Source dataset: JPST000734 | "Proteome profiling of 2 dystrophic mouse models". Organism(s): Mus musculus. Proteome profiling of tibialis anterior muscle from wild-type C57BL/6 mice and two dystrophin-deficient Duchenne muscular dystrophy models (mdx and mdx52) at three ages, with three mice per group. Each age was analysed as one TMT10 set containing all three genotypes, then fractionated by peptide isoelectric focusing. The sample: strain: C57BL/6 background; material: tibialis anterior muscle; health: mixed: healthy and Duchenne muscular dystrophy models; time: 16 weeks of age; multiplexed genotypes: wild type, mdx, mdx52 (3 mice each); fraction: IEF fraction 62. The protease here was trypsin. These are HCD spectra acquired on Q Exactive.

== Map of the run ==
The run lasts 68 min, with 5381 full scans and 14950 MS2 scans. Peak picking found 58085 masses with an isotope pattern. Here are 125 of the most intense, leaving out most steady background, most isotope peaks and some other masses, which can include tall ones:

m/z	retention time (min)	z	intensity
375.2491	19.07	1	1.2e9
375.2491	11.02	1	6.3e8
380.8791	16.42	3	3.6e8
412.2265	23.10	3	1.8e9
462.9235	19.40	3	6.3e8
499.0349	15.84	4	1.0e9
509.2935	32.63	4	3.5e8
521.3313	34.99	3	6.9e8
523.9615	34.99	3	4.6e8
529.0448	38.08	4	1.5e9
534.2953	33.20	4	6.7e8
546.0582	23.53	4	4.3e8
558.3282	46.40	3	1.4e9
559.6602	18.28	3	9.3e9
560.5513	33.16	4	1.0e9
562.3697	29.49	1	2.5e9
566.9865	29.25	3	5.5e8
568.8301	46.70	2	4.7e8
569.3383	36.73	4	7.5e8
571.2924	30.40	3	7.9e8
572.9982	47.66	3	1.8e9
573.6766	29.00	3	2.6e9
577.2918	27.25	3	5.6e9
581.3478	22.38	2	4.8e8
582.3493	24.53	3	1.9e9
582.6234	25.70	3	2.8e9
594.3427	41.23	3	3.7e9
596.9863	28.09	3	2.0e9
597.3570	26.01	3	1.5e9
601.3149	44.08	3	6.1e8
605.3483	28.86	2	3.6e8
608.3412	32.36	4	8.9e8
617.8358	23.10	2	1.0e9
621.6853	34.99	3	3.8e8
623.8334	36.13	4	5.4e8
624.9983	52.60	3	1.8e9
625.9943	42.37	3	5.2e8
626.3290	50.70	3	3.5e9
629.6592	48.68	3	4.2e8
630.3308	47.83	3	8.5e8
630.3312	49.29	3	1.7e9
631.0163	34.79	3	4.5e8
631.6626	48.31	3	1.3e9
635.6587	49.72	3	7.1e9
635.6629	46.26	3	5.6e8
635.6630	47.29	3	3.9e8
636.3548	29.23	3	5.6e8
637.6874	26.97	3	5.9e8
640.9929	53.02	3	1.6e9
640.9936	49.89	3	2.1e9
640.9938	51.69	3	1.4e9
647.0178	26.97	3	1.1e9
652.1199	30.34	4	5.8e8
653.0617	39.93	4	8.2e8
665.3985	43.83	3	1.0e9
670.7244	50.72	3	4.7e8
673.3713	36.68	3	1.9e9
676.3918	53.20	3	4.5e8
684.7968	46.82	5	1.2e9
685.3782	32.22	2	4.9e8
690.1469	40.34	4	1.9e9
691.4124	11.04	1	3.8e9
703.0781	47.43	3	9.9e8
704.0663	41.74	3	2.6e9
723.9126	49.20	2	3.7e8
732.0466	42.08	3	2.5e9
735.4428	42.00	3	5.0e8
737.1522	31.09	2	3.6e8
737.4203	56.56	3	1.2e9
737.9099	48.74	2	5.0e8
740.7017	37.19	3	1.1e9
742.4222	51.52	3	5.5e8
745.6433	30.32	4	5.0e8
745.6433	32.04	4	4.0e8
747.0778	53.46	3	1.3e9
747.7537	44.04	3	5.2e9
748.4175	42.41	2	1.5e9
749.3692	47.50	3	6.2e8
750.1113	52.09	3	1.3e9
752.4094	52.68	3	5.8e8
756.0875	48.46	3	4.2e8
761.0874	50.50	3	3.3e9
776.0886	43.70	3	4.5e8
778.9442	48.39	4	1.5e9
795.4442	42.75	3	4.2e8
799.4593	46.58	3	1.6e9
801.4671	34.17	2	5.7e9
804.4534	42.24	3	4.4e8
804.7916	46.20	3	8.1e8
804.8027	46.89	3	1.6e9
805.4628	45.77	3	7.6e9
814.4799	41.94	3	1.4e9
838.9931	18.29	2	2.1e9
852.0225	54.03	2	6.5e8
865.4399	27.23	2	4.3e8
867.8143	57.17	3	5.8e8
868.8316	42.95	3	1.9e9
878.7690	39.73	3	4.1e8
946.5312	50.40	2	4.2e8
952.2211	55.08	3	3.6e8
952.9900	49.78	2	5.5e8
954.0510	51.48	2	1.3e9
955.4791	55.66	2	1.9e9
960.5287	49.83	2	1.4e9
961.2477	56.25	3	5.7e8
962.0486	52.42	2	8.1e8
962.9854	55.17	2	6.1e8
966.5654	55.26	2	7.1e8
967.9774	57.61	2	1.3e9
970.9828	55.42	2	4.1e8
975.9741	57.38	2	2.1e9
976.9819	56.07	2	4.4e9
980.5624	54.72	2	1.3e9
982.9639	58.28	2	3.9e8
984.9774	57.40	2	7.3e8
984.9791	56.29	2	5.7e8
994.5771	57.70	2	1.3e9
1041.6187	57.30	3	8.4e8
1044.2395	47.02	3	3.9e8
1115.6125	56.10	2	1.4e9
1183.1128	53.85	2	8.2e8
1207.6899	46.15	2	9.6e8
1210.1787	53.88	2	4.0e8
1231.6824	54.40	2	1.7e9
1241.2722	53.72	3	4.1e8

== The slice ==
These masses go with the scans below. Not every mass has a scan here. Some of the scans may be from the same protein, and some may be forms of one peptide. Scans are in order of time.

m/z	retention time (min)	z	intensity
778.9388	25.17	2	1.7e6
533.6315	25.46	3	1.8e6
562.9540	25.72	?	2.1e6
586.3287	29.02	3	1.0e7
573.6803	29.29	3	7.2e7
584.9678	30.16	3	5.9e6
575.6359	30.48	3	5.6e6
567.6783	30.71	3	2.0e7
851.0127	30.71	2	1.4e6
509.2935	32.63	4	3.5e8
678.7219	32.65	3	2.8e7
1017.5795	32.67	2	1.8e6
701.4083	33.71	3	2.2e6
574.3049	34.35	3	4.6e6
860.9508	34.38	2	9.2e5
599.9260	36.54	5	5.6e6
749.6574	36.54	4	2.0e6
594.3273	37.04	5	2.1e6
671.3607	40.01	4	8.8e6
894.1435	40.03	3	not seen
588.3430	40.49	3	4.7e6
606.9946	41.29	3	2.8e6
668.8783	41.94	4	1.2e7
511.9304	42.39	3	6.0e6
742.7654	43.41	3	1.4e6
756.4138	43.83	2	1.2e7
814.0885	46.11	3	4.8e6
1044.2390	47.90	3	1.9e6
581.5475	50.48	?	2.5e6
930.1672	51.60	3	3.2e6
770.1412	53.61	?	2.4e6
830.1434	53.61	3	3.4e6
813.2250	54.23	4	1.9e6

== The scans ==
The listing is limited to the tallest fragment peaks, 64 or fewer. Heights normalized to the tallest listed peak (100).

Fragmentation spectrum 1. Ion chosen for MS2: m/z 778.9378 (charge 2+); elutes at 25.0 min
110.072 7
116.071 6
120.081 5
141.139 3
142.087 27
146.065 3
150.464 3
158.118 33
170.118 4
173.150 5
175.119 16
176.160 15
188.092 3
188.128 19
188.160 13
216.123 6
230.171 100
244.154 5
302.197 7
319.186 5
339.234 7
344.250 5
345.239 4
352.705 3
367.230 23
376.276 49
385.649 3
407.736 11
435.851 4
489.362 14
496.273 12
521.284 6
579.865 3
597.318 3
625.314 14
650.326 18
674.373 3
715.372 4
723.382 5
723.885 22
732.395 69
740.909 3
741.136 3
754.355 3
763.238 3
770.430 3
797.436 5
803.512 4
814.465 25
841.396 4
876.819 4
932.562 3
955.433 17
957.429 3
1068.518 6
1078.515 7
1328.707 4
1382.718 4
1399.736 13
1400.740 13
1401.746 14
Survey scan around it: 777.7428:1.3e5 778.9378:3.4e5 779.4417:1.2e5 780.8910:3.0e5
Peptide: (+229.16)-HEEESNILK(+229.16) [0.99]
From: RB1-inducible coiled-coil protein 1 (Rb1cc1, Q9ESK9)
Assignments: tag ion 230.171, y1 376.276, b1 367.230, b6 955.433, y2 489.362, b3 625.314, b2 496.273, a1 339.234, Imm-H 110.072, b7 1068.518, y5 803.512, b5 841.396, y6 932.562, b4 754.355, precursor-17^2 770.430, a3 597.318

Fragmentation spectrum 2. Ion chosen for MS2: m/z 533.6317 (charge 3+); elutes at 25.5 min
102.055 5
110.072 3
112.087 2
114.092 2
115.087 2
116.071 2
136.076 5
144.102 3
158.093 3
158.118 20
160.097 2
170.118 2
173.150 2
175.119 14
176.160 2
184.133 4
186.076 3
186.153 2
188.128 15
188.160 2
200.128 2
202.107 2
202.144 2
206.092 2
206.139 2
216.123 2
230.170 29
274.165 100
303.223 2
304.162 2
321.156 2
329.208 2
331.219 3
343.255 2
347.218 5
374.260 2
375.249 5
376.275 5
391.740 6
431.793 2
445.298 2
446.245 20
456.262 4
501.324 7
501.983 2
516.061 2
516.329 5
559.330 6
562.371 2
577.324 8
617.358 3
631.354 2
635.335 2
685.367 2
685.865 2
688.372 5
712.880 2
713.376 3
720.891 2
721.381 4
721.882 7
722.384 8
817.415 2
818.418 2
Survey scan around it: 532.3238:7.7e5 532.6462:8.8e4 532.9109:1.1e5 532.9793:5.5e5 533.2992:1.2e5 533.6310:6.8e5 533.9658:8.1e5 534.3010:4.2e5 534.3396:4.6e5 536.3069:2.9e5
Peptide: (+229.16)-TDIEESK(+229.16)YR [0.99]
From: Homer protein homolog 2 (Homer2, Q9QWW1)
Assignments: tag ion 230.170, b2 446.245, y1 175.119, y7^2 577.324, b3 559.330, y4^2 391.740, Imm-E 102.055, Imm-Y 136.076, b4 688.372, y5^2 456.262, y1-17 158.093, b1 331.219, Imm-R-17 112.087, a1 303.223, b7^2 631.354, y2-17 321.156, b5 817.415

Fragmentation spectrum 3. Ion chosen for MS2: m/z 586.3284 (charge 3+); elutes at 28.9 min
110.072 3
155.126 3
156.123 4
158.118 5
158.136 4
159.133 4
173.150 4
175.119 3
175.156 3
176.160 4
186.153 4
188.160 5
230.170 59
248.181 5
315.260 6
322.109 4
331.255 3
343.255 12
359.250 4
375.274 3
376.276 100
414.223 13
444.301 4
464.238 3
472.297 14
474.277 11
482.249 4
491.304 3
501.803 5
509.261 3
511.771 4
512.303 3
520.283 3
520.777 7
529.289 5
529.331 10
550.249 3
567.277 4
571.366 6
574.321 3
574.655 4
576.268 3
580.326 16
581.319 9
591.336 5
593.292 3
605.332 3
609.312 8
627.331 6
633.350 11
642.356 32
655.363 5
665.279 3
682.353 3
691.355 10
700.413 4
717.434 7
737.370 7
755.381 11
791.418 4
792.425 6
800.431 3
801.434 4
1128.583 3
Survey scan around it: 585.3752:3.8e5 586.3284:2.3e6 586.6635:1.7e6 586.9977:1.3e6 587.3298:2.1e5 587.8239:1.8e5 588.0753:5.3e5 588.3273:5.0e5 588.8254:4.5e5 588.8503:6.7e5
Peptide: no confident match

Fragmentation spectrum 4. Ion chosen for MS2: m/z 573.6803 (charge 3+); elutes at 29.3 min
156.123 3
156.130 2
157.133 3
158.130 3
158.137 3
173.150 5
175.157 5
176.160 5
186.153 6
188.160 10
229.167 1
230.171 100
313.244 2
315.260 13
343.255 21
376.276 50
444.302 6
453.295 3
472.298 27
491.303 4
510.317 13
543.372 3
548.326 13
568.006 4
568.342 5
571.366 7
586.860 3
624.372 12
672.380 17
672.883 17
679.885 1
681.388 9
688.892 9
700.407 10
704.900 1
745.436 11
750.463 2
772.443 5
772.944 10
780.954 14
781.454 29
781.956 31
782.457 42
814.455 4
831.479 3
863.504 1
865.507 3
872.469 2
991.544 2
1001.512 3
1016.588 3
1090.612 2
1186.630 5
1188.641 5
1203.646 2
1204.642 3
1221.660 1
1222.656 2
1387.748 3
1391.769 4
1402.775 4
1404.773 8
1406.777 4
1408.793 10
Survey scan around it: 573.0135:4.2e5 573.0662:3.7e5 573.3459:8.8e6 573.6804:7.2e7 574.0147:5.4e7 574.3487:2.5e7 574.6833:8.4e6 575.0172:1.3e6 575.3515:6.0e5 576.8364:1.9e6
Peptide: (+229.16)-LEVENK(+229.16)GDK(+229.16) [0.99]
From: Myomesin-1 (Myom1, Q62234)
Assignments: tag ion 230.171, y1 376.276, b2 472.298, b1 343.255, b8^2 M+1 672.883, b8^2 672.380, a1 315.260, y3 548.326, y5^2 510.317, y7^2 624.372, b4 700.407, y8^2 688.892, b3 571.366, a2 444.302, precursor-17^3 M+1 568.342, precursor-17^3 568.006, y2 491.303, b5 814.455, y4^2 453.295, a3 543.372, y8-18^2 679.885

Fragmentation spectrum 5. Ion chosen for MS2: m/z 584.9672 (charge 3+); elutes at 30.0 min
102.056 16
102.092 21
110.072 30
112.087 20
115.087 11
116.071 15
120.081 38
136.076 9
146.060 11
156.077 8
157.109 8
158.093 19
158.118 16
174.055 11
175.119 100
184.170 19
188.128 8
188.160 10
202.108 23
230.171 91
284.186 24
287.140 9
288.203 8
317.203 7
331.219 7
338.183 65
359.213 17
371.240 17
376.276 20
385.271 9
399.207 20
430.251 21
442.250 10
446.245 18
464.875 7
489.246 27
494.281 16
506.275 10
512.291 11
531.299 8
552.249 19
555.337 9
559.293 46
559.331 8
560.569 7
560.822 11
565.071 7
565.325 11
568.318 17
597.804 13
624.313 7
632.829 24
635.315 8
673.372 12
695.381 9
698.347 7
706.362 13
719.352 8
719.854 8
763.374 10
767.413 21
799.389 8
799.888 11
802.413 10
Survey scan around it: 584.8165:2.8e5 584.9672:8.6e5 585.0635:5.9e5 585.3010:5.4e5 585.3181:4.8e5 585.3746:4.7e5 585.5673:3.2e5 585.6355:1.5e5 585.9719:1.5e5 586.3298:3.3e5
Peptide: (+229.16)-EAEFQRQEW(+31.99)IR [0.90]
From: Myomesin-1 (Myom1, Q62234)
Assignments: y1 175.119, tag ion 230.171, b3 559.293, Imm-F 120.081, y3-17 489.246, b2 430.251, Imm-R-17 112.087, y1-17 158.093, b1 359.213, Imm-E 102.056, b4 706.362, y8^2 597.804, y5 763.374, y3 506.275, a3 531.299, y1-18 157.109, y2 288.203, y4 635.315, a1 331.219, b8^2 624.313

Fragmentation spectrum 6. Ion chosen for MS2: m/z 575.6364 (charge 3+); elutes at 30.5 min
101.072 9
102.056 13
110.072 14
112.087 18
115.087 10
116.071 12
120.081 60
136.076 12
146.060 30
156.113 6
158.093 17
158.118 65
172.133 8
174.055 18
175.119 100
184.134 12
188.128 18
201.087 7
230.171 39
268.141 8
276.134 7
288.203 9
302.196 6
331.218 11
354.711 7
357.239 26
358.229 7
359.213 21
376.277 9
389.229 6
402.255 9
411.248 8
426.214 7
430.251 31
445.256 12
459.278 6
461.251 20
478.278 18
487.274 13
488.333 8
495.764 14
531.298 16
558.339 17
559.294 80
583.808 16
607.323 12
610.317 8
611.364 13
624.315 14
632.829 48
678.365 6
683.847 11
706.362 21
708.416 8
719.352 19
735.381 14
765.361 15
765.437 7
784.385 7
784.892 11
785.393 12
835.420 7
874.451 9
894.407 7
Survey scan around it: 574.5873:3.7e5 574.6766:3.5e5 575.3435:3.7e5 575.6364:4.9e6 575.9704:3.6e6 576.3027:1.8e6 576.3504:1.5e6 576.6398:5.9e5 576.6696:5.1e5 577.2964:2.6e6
Relative to scan 5, this peptide measures about 27.99 Da lighter. Shared peaks include scan 5's b1, b2, b3, b4, b8^2, y1 and y2. Shifted by that mass, divided by the ion's charge: scan 5's y3 to 478.278, y4 to 607.323, y5 to 735.381, y8^2 to 583.808.
Peptide: (+229.16)-EAEFQRQEW(+3.99)IR [0.90]
From: Myomesin-1 (Myom1, Q62234)
Assignments: y1 175.119, b3 559.294, Imm-F 120.081, tag ion 230.171, b2 430.251, b1 359.213, b4 706.362, y3-17 461.251, b9^2 719.352, Imm-R-17 112.087, y3 478.278, y1-17 158.093, y8^2 583.808, a3 531.298, b8^2 624.315, y5 735.381, b6^2 495.764, Imm-E 102.056, y4 607.323, a1 331.218, y10^2 683.847, y2 288.203, Imm-Q 101.072, y6-17 874.451, a2 402.255, int FQ 276.134, int AE 201.087, a4 678.365

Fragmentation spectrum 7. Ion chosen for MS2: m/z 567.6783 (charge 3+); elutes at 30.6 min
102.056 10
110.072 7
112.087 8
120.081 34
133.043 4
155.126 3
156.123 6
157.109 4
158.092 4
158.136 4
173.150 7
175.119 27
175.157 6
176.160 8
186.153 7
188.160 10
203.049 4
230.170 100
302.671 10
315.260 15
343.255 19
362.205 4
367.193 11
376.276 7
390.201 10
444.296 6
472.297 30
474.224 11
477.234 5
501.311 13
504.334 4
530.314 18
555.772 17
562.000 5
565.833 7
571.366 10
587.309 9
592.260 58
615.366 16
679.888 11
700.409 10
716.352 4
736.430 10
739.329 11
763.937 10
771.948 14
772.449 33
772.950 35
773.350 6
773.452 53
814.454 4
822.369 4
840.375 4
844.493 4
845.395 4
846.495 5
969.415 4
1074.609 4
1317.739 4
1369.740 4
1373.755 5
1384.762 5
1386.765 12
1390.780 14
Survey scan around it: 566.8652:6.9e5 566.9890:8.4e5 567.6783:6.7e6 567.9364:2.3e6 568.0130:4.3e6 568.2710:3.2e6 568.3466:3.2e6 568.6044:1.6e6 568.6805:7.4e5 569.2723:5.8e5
Against scan 4, the neutral mass is about 18.01 Da lighter. The peaks in common include scan 4's b1, b2, b3, b4, b5 and y1. Moved by the same mass, divided by the ion's charge: scan 4's y3 to 530.314, y5^2 to 501.311, y7^2 to 615.366, y8^2 to 679.888.
Peptide: (+229.16)-LEVENK(+229.16)GD(-18.01)K(+229.16) [0.90]
From: Myomesin-1 (Myom1, Q62234)
Assignments: tag ion 230.170, b2 472.297, b1 343.255, y3 530.314, y7^2 615.366, a1 315.260, y5^2 501.311, y8^2 679.888, b4 700.409, Imm-E 102.056, b3 571.366, y6^2 565.833, y1 376.276, precursor-17^3 562.000, b5 814.454

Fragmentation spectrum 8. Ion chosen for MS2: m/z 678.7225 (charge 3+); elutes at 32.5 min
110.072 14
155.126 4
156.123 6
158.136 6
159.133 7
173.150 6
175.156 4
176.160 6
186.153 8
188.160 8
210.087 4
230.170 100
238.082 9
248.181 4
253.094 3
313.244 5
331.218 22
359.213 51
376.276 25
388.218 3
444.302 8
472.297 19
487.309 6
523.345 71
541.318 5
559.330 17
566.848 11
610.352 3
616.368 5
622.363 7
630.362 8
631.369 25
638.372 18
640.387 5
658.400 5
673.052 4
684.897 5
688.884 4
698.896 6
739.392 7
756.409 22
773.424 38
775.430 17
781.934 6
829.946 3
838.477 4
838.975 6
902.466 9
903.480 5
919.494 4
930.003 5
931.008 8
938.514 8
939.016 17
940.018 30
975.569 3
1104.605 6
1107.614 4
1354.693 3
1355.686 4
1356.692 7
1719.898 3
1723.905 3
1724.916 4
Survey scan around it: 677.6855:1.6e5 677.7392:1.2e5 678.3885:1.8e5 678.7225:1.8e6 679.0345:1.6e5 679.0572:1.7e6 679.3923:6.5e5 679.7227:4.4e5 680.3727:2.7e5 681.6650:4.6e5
Peptide: (+229.16)-EISVDEK(+229.16)HDFK(+229.16) [0.99]
From: Myomesin-1 (Myom1, Q62234)
Assignments: tag ion 230.170, y2 523.345, b1 359.213, b5 773.424, y6^2 631.369, y1 376.276, b9^2 756.409, a1 331.218, b2 472.297, y3 638.372, b3 559.330, y4 775.430, Imm-H 110.072, y5^2 566.848, b6 902.466, a2 444.302, b7^2 630.362, int DEK(+229.16)H 739.392, y6-18^2 622.363, y9^2 781.934, b8^2 698.896, int EK(+229.16) 487.309, y10^2 M+1 838.975, b4 658.400, b4-18 640.387, b3-18 541.318, y10^2 838.477, y7^2 688.884, precursor-17^3 673.052, y4^2 388.218, b10^2 829.946, int HD 253.094, int K(+229.16)HD 610.352

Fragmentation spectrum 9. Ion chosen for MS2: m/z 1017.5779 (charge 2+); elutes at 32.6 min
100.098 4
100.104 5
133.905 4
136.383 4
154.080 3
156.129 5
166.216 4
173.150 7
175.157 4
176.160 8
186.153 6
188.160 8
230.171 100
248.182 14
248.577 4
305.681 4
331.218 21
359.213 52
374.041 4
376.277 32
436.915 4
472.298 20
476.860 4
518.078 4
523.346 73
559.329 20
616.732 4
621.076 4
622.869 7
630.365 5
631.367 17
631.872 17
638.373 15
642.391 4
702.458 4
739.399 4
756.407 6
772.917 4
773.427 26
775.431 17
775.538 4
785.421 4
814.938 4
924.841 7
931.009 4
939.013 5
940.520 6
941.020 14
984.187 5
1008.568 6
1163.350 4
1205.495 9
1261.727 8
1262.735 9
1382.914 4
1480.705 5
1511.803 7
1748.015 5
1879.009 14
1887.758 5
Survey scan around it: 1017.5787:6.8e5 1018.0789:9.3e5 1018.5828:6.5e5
The same neutral mass as scan 8, in a different charge state and at about the same time. Recurring here: scan 8's b5, b7^2, b9^2, y1, y2, y3, y4 and y6^2.
Peptide: (+229.16)-EISVDEK(+229.16)HDFK(+229.16) [0.99]
From: Myomesin-1 (Myom1, Q62234)
Assignments: tag ion 230.171, y2 523.346, b1 359.213, y1 376.277, b5 773.427, a1 331.218, b2 472.298, b3 559.329, y6^2 M+1 631.872, y6^2 631.367, y4 775.431, y3 638.373, y6 M+1 1262.735, y6 1261.727, b9 1511.803, precursor-18^2 1008.568, b9^2 756.407, b7^2 630.365, int DEK(+229.16)H 739.399

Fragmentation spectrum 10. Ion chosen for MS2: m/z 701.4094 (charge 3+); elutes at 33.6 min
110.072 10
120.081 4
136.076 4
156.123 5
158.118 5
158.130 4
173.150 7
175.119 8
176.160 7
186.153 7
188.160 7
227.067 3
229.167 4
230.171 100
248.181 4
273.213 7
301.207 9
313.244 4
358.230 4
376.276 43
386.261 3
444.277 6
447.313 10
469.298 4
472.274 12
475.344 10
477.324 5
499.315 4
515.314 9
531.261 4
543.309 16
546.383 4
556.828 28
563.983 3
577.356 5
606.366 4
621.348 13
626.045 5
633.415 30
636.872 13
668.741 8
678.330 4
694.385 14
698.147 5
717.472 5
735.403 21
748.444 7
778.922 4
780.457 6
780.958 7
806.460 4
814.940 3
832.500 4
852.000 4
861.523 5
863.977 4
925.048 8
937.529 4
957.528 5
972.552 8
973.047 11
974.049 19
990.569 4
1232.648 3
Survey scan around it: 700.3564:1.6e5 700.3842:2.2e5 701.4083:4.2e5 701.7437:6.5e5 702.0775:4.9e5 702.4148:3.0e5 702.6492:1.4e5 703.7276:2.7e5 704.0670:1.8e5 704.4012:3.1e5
Peptide: (+229.16)-AGNAPK(+229.16)DEIDSAVK(+229.16) [0.99]
From: Tryptophan--tRNA ligase, cytoplasmic (Wars1, P32921)
Assignments: tag ion 230.171, y1 376.276, y4 633.415, b7^2 556.828, b10^2 735.403, b4 543.309, b8^2 621.348, b3 472.274, y2 475.344, b1 301.207, a4 515.314, y7-18 972.552, y10^2 M+1 780.958, a1 273.213, y5 748.444, a3 444.277, y10^2 780.457, y6 861.523, y7 990.569, y3 546.383, b6^2 499.315, b2 358.230, b13^2 863.977, b11^2 778.922

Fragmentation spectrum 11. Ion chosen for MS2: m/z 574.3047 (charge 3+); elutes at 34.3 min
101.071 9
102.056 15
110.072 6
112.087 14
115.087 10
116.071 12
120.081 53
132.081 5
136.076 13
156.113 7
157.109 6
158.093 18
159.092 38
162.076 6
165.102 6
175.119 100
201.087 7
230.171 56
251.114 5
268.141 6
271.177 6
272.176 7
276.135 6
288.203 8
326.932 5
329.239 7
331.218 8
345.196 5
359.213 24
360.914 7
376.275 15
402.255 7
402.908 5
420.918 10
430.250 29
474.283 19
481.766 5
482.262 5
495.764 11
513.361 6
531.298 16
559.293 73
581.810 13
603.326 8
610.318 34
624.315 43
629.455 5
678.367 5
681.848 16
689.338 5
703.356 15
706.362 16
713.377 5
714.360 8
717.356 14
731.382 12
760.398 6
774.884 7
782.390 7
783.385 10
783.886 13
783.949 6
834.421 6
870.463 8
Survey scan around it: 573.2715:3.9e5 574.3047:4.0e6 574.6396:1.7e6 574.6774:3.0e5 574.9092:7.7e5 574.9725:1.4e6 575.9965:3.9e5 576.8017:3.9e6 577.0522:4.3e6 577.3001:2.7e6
Relative to scan 6, this peptide measures about 4.00 Da lighter. Recurring here: that scan's b1, b2, b3, b4, b6^2, b8^2, y1 and y2. Shifted by that mass, divided by the ion's charge: scan 6's b9^2 to 717.356, y3 to 474.283, y4 to 603.326, y5 to 731.382, y8^2 to 581.810.
Peptide: (+229.16)-EAEFQRQEWIR [0.99]
From: Myomesin-1 (Myom1, Q62234)
Assignments: y1 175.119, b3 559.293, tag ion 230.171, Imm-F 120.081, b8^2 624.315, Imm-W 159.092, b2 430.250, b1 359.213, y3 474.283, y1-17 158.093, a3 531.298, b4 706.362, y10^2 681.848, Imm-E 102.056, b9^2 717.356, Imm-R-17 112.087, y8^2 581.810, y5 731.382, b6^2 495.764, Imm-Q 101.071, y4 603.326, y2 288.203, y6-17 870.463, y5-17 714.360, a1 331.218, int AE 201.087, a2 402.255, y2-17 271.177, b5 834.421, y1-18 157.109, int FQ 276.135, a4 678.367, y5-18 713.377

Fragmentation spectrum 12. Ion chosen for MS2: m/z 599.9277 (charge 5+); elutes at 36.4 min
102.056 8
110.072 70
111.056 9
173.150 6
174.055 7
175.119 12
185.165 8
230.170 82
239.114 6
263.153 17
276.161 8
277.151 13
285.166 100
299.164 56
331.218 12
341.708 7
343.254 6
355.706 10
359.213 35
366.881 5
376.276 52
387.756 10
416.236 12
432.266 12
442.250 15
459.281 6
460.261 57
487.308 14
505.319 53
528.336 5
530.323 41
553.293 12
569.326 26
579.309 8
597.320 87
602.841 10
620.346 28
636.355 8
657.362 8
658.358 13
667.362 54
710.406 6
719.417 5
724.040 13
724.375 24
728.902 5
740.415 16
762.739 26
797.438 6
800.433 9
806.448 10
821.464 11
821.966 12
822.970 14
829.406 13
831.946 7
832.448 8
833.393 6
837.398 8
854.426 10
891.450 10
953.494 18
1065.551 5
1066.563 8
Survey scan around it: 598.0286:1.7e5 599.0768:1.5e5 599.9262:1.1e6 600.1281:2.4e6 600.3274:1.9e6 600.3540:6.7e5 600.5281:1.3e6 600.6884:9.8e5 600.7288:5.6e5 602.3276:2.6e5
Peptide: (+229.16)-ETHIVW(+31.99)YK(+229.16)DEREISVDEK(+229.16) [0.85]
From: Myomesin-1 (Myom1, Q62234)
Assignments: b3 597.320, tag ion 230.170, Imm-H 110.072, b2 460.261, b3^2 299.164, y9^2 667.362, y2 505.319, y1 376.276, b1 359.213, y3 620.346, a3 569.326, y14^3 762.739, b2-18 442.250, y2-18 487.308, y9-18^2 658.358, a2 432.266, a1 331.218, int W(+31.99)YK(+229.16)D 854.426, b4^2 355.706, y5 806.448, y8^2 602.841, y15^3 800.433, b3-18 579.309, b9^2 M+1 832.448, Imm-E 102.056, int YK(+229.16)D 636.355, b9^2 831.946, b4 710.406, int TH 239.114, y4 719.417

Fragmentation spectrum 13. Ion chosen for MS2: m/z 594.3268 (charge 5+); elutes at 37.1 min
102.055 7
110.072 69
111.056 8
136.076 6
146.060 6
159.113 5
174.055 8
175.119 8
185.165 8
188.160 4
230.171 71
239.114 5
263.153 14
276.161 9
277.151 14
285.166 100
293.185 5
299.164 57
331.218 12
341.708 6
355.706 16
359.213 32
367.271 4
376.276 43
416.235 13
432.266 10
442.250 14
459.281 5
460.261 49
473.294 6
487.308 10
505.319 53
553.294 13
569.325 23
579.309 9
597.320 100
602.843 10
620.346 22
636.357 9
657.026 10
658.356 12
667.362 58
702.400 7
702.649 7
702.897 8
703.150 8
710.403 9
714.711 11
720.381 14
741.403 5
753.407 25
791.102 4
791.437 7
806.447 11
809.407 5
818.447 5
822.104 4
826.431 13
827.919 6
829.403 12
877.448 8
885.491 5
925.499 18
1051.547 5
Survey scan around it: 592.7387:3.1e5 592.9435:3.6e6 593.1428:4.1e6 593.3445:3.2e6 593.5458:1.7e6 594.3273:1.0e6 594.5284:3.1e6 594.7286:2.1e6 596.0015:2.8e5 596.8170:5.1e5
Compared with scan 12, this peptide measures about 28.00 Da lighter. Recurring here: scan 12's b4, b4^2, y1, y2, y3, y5, y8^2 and y9^2. Shifted by that mass, divided by the ion's charge: that scan's y14^3 to 753.407, y15^3 to 791.102.
Peptide: (+229.16)-ETHIVW(+3.99)YK(+229.16)DEREISVDEK(+229.16) [0.85]
From: Myomesin-1 (Myom1, Q62234)
Assignments: b3 597.320, tag ion 230.171, Imm-H 110.072, y9^2 667.362, b3^2 299.164, y2 505.319, b2 460.261, y1 376.276, b1 359.213, y14^3 753.407, a3 569.325, y3 620.346, b4^2 355.706, y13^3 720.381, b2-18 442.250, int W(+3.99)YK(+229.16)D 826.431, a1 331.218, y9-18^2 658.356, y5 806.447, y8^2 602.843, y2-18 487.308, a2 432.266, y12^3 657.026, b3-18 579.309, b4 710.403, int YK(+229.16)D 636.357, Imm-E 102.055, y15^3 M+1 791.437, int K(+229.16)D 473.294, Imm-Y 136.076, int TH 239.114, y15^3 791.102

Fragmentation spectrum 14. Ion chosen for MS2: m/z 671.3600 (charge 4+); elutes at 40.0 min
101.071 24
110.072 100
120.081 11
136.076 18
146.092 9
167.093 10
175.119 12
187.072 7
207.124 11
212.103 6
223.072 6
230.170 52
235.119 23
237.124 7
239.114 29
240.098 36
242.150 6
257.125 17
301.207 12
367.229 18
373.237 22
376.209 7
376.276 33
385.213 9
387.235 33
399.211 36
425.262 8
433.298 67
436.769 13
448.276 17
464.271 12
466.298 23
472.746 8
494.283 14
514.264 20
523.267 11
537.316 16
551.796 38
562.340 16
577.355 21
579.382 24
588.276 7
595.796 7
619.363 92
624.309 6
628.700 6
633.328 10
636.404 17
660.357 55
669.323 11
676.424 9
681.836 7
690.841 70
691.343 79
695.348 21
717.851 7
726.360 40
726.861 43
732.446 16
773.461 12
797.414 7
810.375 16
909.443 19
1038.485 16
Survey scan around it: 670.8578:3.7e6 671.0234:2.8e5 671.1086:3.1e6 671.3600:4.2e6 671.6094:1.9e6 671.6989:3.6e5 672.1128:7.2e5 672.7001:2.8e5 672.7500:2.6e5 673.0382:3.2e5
Peptide: (+229.16)-HVIGHVDDYDALQQQIGEGK(+229.16) via the M+2 peak [0.99]
From: Myomegalin (Pde4dip, Q80YT7)
Assignments: Imm-H 110.072, y4 619.363, b10^2 M+1 691.343, b10^2 690.841, y2 433.298, tag ion 230.170, b11^2 M+1 726.861, b11^2 726.360, b8^2 551.796, y1 376.276, b5^2 387.235, Imm-Q 101.071, b3 579.382, b2 466.298, b1 367.229, Imm-Y 136.076, b4 636.404, int QQ 257.125, y3 562.340, y5 732.446, b7^2 494.283, b6^2 436.769, b5 773.461, b9^2 633.328, b10-18^2 681.836, int DA 187.072, int LQ 242.150

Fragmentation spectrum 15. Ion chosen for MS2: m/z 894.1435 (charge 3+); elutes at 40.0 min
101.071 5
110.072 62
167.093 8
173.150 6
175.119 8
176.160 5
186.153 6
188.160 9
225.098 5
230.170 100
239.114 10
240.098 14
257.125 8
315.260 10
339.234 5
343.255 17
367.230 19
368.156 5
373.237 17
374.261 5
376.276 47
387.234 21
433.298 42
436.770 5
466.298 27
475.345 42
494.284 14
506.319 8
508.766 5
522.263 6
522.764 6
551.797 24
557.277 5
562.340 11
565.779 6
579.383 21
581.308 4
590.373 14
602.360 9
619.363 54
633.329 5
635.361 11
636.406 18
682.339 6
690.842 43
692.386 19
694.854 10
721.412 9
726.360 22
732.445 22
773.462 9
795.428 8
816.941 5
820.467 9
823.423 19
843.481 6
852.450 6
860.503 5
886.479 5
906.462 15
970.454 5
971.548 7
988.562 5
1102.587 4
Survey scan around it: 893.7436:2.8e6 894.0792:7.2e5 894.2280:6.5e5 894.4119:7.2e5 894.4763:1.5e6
Peptide: (+229.16)-HVIGHVDDYDALQQQIGEGK(+229.16) [0.99]
From: Myomegalin (Pde4dip, Q80YT7)
Assignments: tag ion 230.170, Imm-H 110.072, y4 619.363, y1 376.276, b10^2 690.842, y2 433.298, b2 466.298, b8^2 551.797, y5 732.445, b11^2 726.360, b5^2 387.234, b3 579.383, b1 367.230, b4 636.406, b7^2 494.284, y3 562.340, b5 773.462, int QQ 257.125, y6-17 843.481, b6^2 436.770, b9^2 633.329, y7 988.562, y6 860.503, Imm-Q 101.071, a1 339.234, b8 1102.587
Probably co-isolated: (+229.16)-IYEGMMHSSC(+57.02)QQEM(+15.99)MDVK(+229.16), 3+, precursor 893.41. Ions: y2 475.345, b2 506.319, y3 590.373, b3 635.361, b4 692.386, y4 721.412, b5 823.423

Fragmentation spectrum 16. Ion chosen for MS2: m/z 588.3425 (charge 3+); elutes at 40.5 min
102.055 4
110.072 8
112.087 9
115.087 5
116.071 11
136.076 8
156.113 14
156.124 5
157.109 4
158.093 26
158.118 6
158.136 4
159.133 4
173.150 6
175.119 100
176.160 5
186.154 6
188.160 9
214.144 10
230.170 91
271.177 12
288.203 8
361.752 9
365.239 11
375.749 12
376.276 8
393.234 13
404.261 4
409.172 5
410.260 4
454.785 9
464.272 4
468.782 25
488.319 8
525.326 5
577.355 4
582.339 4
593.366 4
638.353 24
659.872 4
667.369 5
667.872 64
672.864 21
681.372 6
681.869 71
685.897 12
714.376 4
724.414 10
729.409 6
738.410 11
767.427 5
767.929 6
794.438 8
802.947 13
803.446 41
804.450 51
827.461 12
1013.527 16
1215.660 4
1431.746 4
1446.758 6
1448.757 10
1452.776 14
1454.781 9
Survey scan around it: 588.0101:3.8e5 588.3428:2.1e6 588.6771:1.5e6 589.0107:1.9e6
Peptide: (+229.16)-YK(+229.16)GELD(-18.01)ESLLR [0.85]; alternatively (+229.16)-YK(+229.16)GELDE(-18.01)SLLR [0.05]
From: Myomesin-1 (Myom1, Q62234)
Assignments under the best match: y1 175.119, tag ion 230.170, b8^2 681.869, y1-17 158.093, b4^2 468.782, b7^2 638.353, b8-18^2 672.864, y9 1013.527, b1 393.234, y7 827.461, y2-17 271.177, b2^2 375.749, y10^2 685.897, a1 365.239, b9^2 738.410, Imm-R-17 112.087, y2 288.203, y4 488.319, Imm-Y 136.076, b9-18^2 729.409, b5^2 525.326, b3^2 404.261, precursor-18^3 582.339, y1-18 157.109, y6 714.376, Imm-E 102.055

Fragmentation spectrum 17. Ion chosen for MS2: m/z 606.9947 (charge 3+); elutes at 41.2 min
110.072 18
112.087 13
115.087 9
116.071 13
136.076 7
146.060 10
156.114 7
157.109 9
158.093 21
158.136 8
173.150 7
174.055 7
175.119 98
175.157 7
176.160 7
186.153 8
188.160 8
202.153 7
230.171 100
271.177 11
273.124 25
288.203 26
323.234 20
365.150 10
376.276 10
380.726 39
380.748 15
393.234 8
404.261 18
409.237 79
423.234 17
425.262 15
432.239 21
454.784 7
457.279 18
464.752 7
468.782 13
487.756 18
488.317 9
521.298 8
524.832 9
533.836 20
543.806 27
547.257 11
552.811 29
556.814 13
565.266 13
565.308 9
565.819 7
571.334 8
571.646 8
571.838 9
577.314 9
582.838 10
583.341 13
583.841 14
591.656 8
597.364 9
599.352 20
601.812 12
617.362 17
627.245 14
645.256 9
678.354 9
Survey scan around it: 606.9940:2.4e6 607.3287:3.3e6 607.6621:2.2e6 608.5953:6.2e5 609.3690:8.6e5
Against scan 16, this peptide measures about 55.96 Da heavier. Recurring here: scan 16's b1, b3^2, y1, y2 and y4.
Peptide: (+229.16)-YK(+229.16)GELDESLLR and a calcium ion in place of two protons (+37.947 Da), position not fixed by the fragments [0.90]
From: Myomesin-1 (Myom1, Q62234)
Assignments: tag ion 230.171, y1 175.119, y2 288.203, y1-17 158.093, y5-18 599.352, b4^2 487.756, b3^2 404.261, y5 617.362, Imm-R-17 112.087, b6^2 601.812, y2-17 271.177, y1-18 157.109, y4 488.317, b1 393.234, Imm-Y 136.076

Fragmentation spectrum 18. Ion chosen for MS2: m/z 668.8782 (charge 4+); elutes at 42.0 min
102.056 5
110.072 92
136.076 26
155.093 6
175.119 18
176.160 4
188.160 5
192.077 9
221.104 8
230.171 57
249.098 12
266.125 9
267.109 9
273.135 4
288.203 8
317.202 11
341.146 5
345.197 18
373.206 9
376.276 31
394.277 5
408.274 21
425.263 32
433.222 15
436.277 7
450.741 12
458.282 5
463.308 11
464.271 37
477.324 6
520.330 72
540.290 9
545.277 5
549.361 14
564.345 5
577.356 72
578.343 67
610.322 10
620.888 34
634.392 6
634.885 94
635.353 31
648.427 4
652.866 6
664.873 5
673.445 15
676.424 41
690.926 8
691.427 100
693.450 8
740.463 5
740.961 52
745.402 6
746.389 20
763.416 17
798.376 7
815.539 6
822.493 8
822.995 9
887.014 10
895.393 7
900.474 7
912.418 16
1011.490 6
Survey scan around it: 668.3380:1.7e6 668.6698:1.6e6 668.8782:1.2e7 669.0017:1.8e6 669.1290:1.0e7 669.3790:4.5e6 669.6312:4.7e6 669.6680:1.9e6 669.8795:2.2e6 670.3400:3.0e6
Peptide: (+229.16)-DIK(+229.16)PENLLVYEHQDGSK(+229.16) [0.99]
From: Serine/threonine-protein kinase DCLK1 (Dclk1, Q9JLM8)
Assignments: b8^2 691.427, b7^2 634.885, Imm-H 110.072, y3 520.330, b6^2 578.343, tag ion 230.171, b9^2 740.961, y1 376.276, y4 635.353, Imm-Y 136.076, b3^2 408.274, y5-17 746.389, b1 345.197, y5 763.416, int EH-18 249.098, y6^2 450.741, y2 463.308, a1 317.202, b11^2 887.014, int HQ 266.125, b10^2 M+1 822.995, int EH 267.109, y5-18^2 373.206, b10^2 822.493, y6 900.474, y5-18 745.402, b3 815.539, int PEN 341.146, Imm-E 102.056, b2 458.282

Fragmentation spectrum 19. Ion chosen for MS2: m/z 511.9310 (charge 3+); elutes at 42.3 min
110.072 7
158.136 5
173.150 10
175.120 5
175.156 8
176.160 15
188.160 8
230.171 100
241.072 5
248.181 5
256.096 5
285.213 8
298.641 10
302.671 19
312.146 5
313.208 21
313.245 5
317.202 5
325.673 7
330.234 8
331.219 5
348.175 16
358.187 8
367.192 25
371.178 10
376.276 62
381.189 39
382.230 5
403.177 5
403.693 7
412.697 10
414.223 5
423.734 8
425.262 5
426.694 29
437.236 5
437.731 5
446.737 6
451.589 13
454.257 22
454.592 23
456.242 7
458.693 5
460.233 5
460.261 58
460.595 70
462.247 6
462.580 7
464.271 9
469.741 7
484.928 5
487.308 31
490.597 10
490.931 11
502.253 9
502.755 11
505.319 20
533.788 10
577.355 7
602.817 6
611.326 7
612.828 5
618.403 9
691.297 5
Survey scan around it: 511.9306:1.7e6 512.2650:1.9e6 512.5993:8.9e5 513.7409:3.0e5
Peptide: unidentified

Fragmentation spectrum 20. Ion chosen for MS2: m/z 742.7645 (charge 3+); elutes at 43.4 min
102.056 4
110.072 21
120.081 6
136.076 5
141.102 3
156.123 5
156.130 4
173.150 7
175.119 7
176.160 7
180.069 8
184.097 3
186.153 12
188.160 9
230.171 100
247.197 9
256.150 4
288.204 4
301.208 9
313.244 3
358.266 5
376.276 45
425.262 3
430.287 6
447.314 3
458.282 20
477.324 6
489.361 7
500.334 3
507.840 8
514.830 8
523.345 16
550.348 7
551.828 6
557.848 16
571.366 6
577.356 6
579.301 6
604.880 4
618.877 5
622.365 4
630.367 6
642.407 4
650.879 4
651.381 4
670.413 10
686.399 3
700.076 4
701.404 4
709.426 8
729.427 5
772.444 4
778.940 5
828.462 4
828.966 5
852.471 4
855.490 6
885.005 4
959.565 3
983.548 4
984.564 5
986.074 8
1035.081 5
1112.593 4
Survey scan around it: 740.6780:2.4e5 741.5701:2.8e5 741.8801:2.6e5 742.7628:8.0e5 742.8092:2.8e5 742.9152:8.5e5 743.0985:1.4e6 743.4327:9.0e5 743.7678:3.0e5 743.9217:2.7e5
Peptide: (+229.16)-K(+100.02)IAK(+229.16)DEGANAFFK(+229.16) [0.90]
From: ADP/ATP translocase 1 (Slc25a4, P48962)
Assignments: tag ion 230.171, y1 376.276, b1 458.282, b5^2 557.848, y2 523.345, y3 670.413, Imm-F 120.081, y5 855.490, a1 430.287, b2 571.366, y1-18 358.266, y11^2 M+1 828.966, b10^2 778.940, y12^2 885.005, b3 642.407, b6^2 622.365, y7 983.548, b11^2 852.471, b7^2 M+1 651.381, Imm-E 102.056, b7^2 650.879, y11^2 828.462, y8 1112.593, b8^2 686.399, b4^2 500.334

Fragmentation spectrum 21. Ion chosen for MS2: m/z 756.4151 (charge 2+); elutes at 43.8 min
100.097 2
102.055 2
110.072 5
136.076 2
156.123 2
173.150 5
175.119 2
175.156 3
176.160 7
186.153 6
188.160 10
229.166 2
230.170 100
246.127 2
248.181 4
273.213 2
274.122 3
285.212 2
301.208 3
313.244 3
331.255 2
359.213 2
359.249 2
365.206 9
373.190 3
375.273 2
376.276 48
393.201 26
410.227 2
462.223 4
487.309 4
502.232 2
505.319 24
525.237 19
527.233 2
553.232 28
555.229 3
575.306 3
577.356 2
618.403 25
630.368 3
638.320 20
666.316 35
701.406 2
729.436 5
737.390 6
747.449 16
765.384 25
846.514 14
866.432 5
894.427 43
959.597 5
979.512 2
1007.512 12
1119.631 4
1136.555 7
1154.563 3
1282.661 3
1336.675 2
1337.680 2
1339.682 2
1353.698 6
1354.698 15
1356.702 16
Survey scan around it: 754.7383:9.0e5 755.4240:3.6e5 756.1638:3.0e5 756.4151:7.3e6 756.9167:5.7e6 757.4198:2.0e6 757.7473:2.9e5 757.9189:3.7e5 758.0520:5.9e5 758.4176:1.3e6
Peptide: (+229.16)-M(+31.99)C(+57.02)LVEIEK(+229.16) [0.90]
From: NADH-ubiquinone oxidoreductase 75 kDa subunit, mitochondrial (Ndufs1, Q91VD9)
Assignments: tag ion 230.170, y1 376.276, b5 894.427, b3 666.316, b2 553.232, b1 393.201, b4 765.384, y3 618.403, y2 505.319, a3 638.320, a2 525.237, y4 747.449, y5 846.514, b6 1007.512, a1 365.206, b7 1136.555, a4 737.390, y4-18 729.436, a5 866.432, y6 959.597, y2-18 487.309, y7 1119.631, int C(+57.02)L 274.122, int C(+57.02)LV 373.190, int C(+57.02)L-28 246.127, a6 979.512, y1-17 359.249, int C(+57.02)LVE 502.232, Imm-E 102.055

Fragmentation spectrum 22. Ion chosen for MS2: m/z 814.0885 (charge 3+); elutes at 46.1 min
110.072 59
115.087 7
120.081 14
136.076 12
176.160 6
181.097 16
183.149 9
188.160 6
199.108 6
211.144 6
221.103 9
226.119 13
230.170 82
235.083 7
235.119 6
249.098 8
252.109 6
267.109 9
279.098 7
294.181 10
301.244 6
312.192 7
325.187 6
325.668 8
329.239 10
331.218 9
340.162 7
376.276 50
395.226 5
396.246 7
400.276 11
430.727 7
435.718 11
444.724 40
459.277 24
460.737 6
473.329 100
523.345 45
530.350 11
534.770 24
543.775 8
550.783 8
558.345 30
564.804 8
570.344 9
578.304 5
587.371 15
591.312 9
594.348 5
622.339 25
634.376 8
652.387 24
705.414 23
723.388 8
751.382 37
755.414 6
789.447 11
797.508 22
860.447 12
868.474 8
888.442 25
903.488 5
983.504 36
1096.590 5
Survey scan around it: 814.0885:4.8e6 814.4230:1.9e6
Peptide: (+229.16)-TQVFYDISEPQNHEFK(+229.16) [0.99]
From: Protein FAM151B (Fam151b, D3YUE4)
Assignments: tag ion 230.170, Imm-H 110.072, y1 376.276, y2 523.345, b6 983.504, b3 558.345, b2 459.277, y3 652.387, b4 705.414, Imm-F 120.081, Imm-Y 136.076, y4 789.447, a3 530.350, b1 331.218, y3-18 634.376, y7^2 564.804, b5 868.474, int PQN 340.162, y5 903.488, y4^2 395.226, b7 1096.590

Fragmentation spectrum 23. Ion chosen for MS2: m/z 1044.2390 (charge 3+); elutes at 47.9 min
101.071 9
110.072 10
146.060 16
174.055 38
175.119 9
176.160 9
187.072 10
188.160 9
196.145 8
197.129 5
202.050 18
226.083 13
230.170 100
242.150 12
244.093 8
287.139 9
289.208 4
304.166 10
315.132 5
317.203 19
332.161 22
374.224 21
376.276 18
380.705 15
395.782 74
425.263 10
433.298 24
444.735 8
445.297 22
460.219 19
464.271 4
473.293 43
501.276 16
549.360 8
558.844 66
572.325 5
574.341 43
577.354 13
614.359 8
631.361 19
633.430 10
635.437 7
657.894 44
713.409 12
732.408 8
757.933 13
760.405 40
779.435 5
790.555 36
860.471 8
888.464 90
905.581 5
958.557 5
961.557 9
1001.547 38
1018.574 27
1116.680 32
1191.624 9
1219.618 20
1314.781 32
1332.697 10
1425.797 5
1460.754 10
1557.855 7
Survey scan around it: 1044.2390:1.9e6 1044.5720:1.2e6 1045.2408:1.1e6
Peptide: (+229.16)-SGVTGEQIW(+31.99)LQINEPTPNDK(+229.16)GK(+229.16) [0.90]
From: Myomesin-1 (Myom1, Q62234)
Assignments: tag ion 230.170, b7 888.464, y3^2 395.782, y6^2 558.844, y8^2 657.894, b4 574.341, b3 473.293, b6 760.405, b8 1001.547, y3 790.555, y8 1314.781, y6 1116.680, y2 433.298, a3 445.297, int IW(+31.99) 332.161, b2 374.224, b9 1219.618, b1 317.203, b5 631.361, int QIW(+31.99) 460.219, y1 376.276, int NE-18 226.083, int QI 242.150, y9-18^2 713.409, b11 1460.754, b10 1332.697, int IW(+31.99)-28 304.166, int GE 187.072, Imm-Q 101.071, a9 1191.624, a6 732.408, int NE 244.093, a7 860.471, y10 1557.855, y4 905.581, int GEQ 315.132, y10^2 779.435, a1 289.208

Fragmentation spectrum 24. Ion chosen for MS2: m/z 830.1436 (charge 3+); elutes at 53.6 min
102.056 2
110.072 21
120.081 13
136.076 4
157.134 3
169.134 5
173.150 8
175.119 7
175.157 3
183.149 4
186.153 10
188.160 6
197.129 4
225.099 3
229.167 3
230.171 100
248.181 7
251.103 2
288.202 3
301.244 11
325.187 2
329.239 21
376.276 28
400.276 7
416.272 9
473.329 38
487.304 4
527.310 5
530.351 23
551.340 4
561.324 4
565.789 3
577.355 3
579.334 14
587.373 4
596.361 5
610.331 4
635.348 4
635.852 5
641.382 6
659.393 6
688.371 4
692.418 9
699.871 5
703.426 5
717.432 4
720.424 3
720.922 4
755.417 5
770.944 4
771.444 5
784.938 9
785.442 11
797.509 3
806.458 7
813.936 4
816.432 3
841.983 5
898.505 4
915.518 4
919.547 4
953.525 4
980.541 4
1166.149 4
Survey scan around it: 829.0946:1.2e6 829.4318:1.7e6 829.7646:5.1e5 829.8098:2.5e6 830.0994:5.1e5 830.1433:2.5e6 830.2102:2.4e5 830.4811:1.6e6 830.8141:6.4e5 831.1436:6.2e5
Peptide: (+229.16)-VSYIFNEK(+229.16)EIFEGPK(+229.16) via the M+1 peak [0.99]
From: Myomesin-1 (Myom1, Q62234)
Assignments: tag ion 230.171, y2 473.329, y1 376.276, y3 530.351, b1 329.239, b3 579.334, Imm-F 120.081, b9^2 M+1 785.442, a1 301.244, b9^2 784.938, b4 692.418, b2 416.272, y5 806.458, y4-18 641.382, y4 659.393, y8^2 703.426, Imm-Y 136.076, b8^2 M+1 720.922, b6 953.525, a3 551.340, b3-18 561.324, y6 919.547, y11^2 898.505, b8^2 720.424, Imm-E 102.056, int SY 251.103

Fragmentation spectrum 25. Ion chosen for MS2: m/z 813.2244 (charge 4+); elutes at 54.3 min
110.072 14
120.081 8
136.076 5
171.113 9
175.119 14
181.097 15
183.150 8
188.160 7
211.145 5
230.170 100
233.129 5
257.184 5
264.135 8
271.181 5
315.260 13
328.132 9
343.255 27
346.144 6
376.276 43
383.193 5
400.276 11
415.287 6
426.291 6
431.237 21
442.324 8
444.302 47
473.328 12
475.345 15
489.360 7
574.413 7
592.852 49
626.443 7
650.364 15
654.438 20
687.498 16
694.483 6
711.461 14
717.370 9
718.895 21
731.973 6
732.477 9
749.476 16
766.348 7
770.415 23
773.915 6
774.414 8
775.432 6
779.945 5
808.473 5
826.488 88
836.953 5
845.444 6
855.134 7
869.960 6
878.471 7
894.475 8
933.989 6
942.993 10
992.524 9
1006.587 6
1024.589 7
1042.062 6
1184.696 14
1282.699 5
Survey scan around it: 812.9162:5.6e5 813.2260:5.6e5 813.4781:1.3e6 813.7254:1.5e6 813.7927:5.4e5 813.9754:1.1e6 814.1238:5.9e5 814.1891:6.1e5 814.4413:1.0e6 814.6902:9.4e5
Peptide: (+229.16)-LVIRPYTPVSSDDDK(+229.16)GFVDLVVK(+229.16) [0.90]
From: NADH-cytochrome b5 reductase 3 (Cyb5r3, Q9DCN2)
Assignments: tag ion 230.170, y1 376.276, b1 343.255, y4 687.498, y2 475.345, a1 315.260, y9^2 M+1 732.477, b2 442.324, b14^2 894.475, Imm-F 120.081, b19^3 855.134, y3 574.413, y9^2 731.973, b4-17 694.483, Imm-Y 136.076, b13^2 836.953

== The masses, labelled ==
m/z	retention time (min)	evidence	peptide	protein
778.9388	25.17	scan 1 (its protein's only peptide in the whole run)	(+229.16)-HEEESNILK(+229.16)	Rb1cc1 (rests on one peptide)
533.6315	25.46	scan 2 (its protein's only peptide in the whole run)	(+229.16)-TDIEESK(+229.16)YR	Homer2 (rests on one peptide)
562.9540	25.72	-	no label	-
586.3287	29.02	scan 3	no label	-
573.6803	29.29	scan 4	(+229.16)-LEVENK(+229.16)GDK(+229.16)	Myom1
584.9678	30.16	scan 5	(+229.16)-EAEFQRQEW(+31.99)IR	Myom1
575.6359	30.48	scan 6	(+229.16)-EAEFQRQEW(+3.99)IR	Myom1
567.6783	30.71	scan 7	(+229.16)-LEVENK(+229.16)GD(-18.01)K(+229.16)	Myom1
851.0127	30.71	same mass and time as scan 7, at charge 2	(+229.16)-LEVENK(+229.16)GD(-18.01)K(+229.16)	Myom1
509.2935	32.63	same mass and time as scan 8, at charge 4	(+229.16)-EISVDEK(+229.16)HDFK(+229.16)	Myom1
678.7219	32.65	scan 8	(+229.16)-EISVDEK(+229.16)HDFK(+229.16)	Myom1
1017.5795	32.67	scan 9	(+229.16)-EISVDEK(+229.16)HDFK(+229.16)	Myom1
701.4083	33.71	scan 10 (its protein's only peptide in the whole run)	(+229.16)-AGNAPK(+229.16)DEIDSAVK(+229.16)	Wars1 (rests on one peptide)
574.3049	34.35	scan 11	(+229.16)-EAEFQRQEWIR	Myom1
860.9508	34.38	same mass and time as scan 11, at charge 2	(+229.16)-EAEFQRQEWIR	Myom1
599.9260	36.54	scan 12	(+229.16)-ETHIVW(+31.99)YK(+229.16)DEREISVDEK(+229.16)	Myom1
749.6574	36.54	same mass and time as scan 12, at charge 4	(+229.16)-ETHIVW(+31.99)YK(+229.16)DEREISVDEK(+229.16)	Myom1
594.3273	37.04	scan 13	(+229.16)-ETHIVW(+3.99)YK(+229.16)DEREISVDEK(+229.16)	Myom1
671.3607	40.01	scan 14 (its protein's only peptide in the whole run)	(+229.16)-HVIGHVDDYDALQQQIGEGK(+229.16) via the M+2 peak	Pde4dip (rests on one peptide)
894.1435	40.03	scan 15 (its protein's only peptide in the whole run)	(+229.16)-HVIGHVDDYDALQQQIGEGK(+229.16)	Pde4dip (rests on one peptide)
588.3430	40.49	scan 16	(+229.16)-YK(+229.16)GELD(-18.01)ESLLR (site uncertain)	Myom1
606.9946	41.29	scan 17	(+229.16)-YK(+229.16)GELDESLLR with a calcium ion in place of two protons (+37.947 Da) (unlocalised)	Myom1
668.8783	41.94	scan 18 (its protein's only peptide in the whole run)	(+229.16)-DIK(+229.16)PENLLVYEHQDGSK(+229.16)	Dclk1 (rests on one peptide)
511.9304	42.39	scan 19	no label	-
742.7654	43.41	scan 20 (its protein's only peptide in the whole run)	(+229.16)-K(+100.02)IAK(+229.16)DEGANAFFK(+229.16)	Slc25a4 (rests on one peptide)
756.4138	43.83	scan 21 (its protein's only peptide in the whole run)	(+229.16)-M(+31.99)C(+57.02)LVEIEK(+229.16)	Ndufs1 (rests on one peptide)
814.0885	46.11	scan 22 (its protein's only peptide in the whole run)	(+229.16)-TQVFYDISEPQNHEFK(+229.16)	Fam151b (rests on one peptide)
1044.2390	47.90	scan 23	(+229.16)-SGVTGEQIW(+31.99)LQINEPTPNDK(+229.16)GK(+229.16)	Myom1
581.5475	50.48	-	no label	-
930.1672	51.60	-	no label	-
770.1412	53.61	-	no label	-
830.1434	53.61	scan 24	(+229.16)-VSYIFNEK(+229.16)EIFEGPK(+229.16) via the M+1 peak	Myom1
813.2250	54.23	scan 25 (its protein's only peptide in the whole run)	(+229.16)-LVIRPYTPVSSDDDK(+229.16)GFVDLVVK(+229.16)	Cyb5r3 (rests on one peptide)

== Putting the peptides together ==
- Scans 4, 5, 6, 7, 8, 9, 11, 12, 13, 16, 17, 23 and 24: 7 peptides of Myomesin-1 (Myom1, Q62234). These scans cover residues 353-363, 1166-1174, 1257-1271, 1326-1336, 1368-1389 and 1489-1510 of its 1667 residues.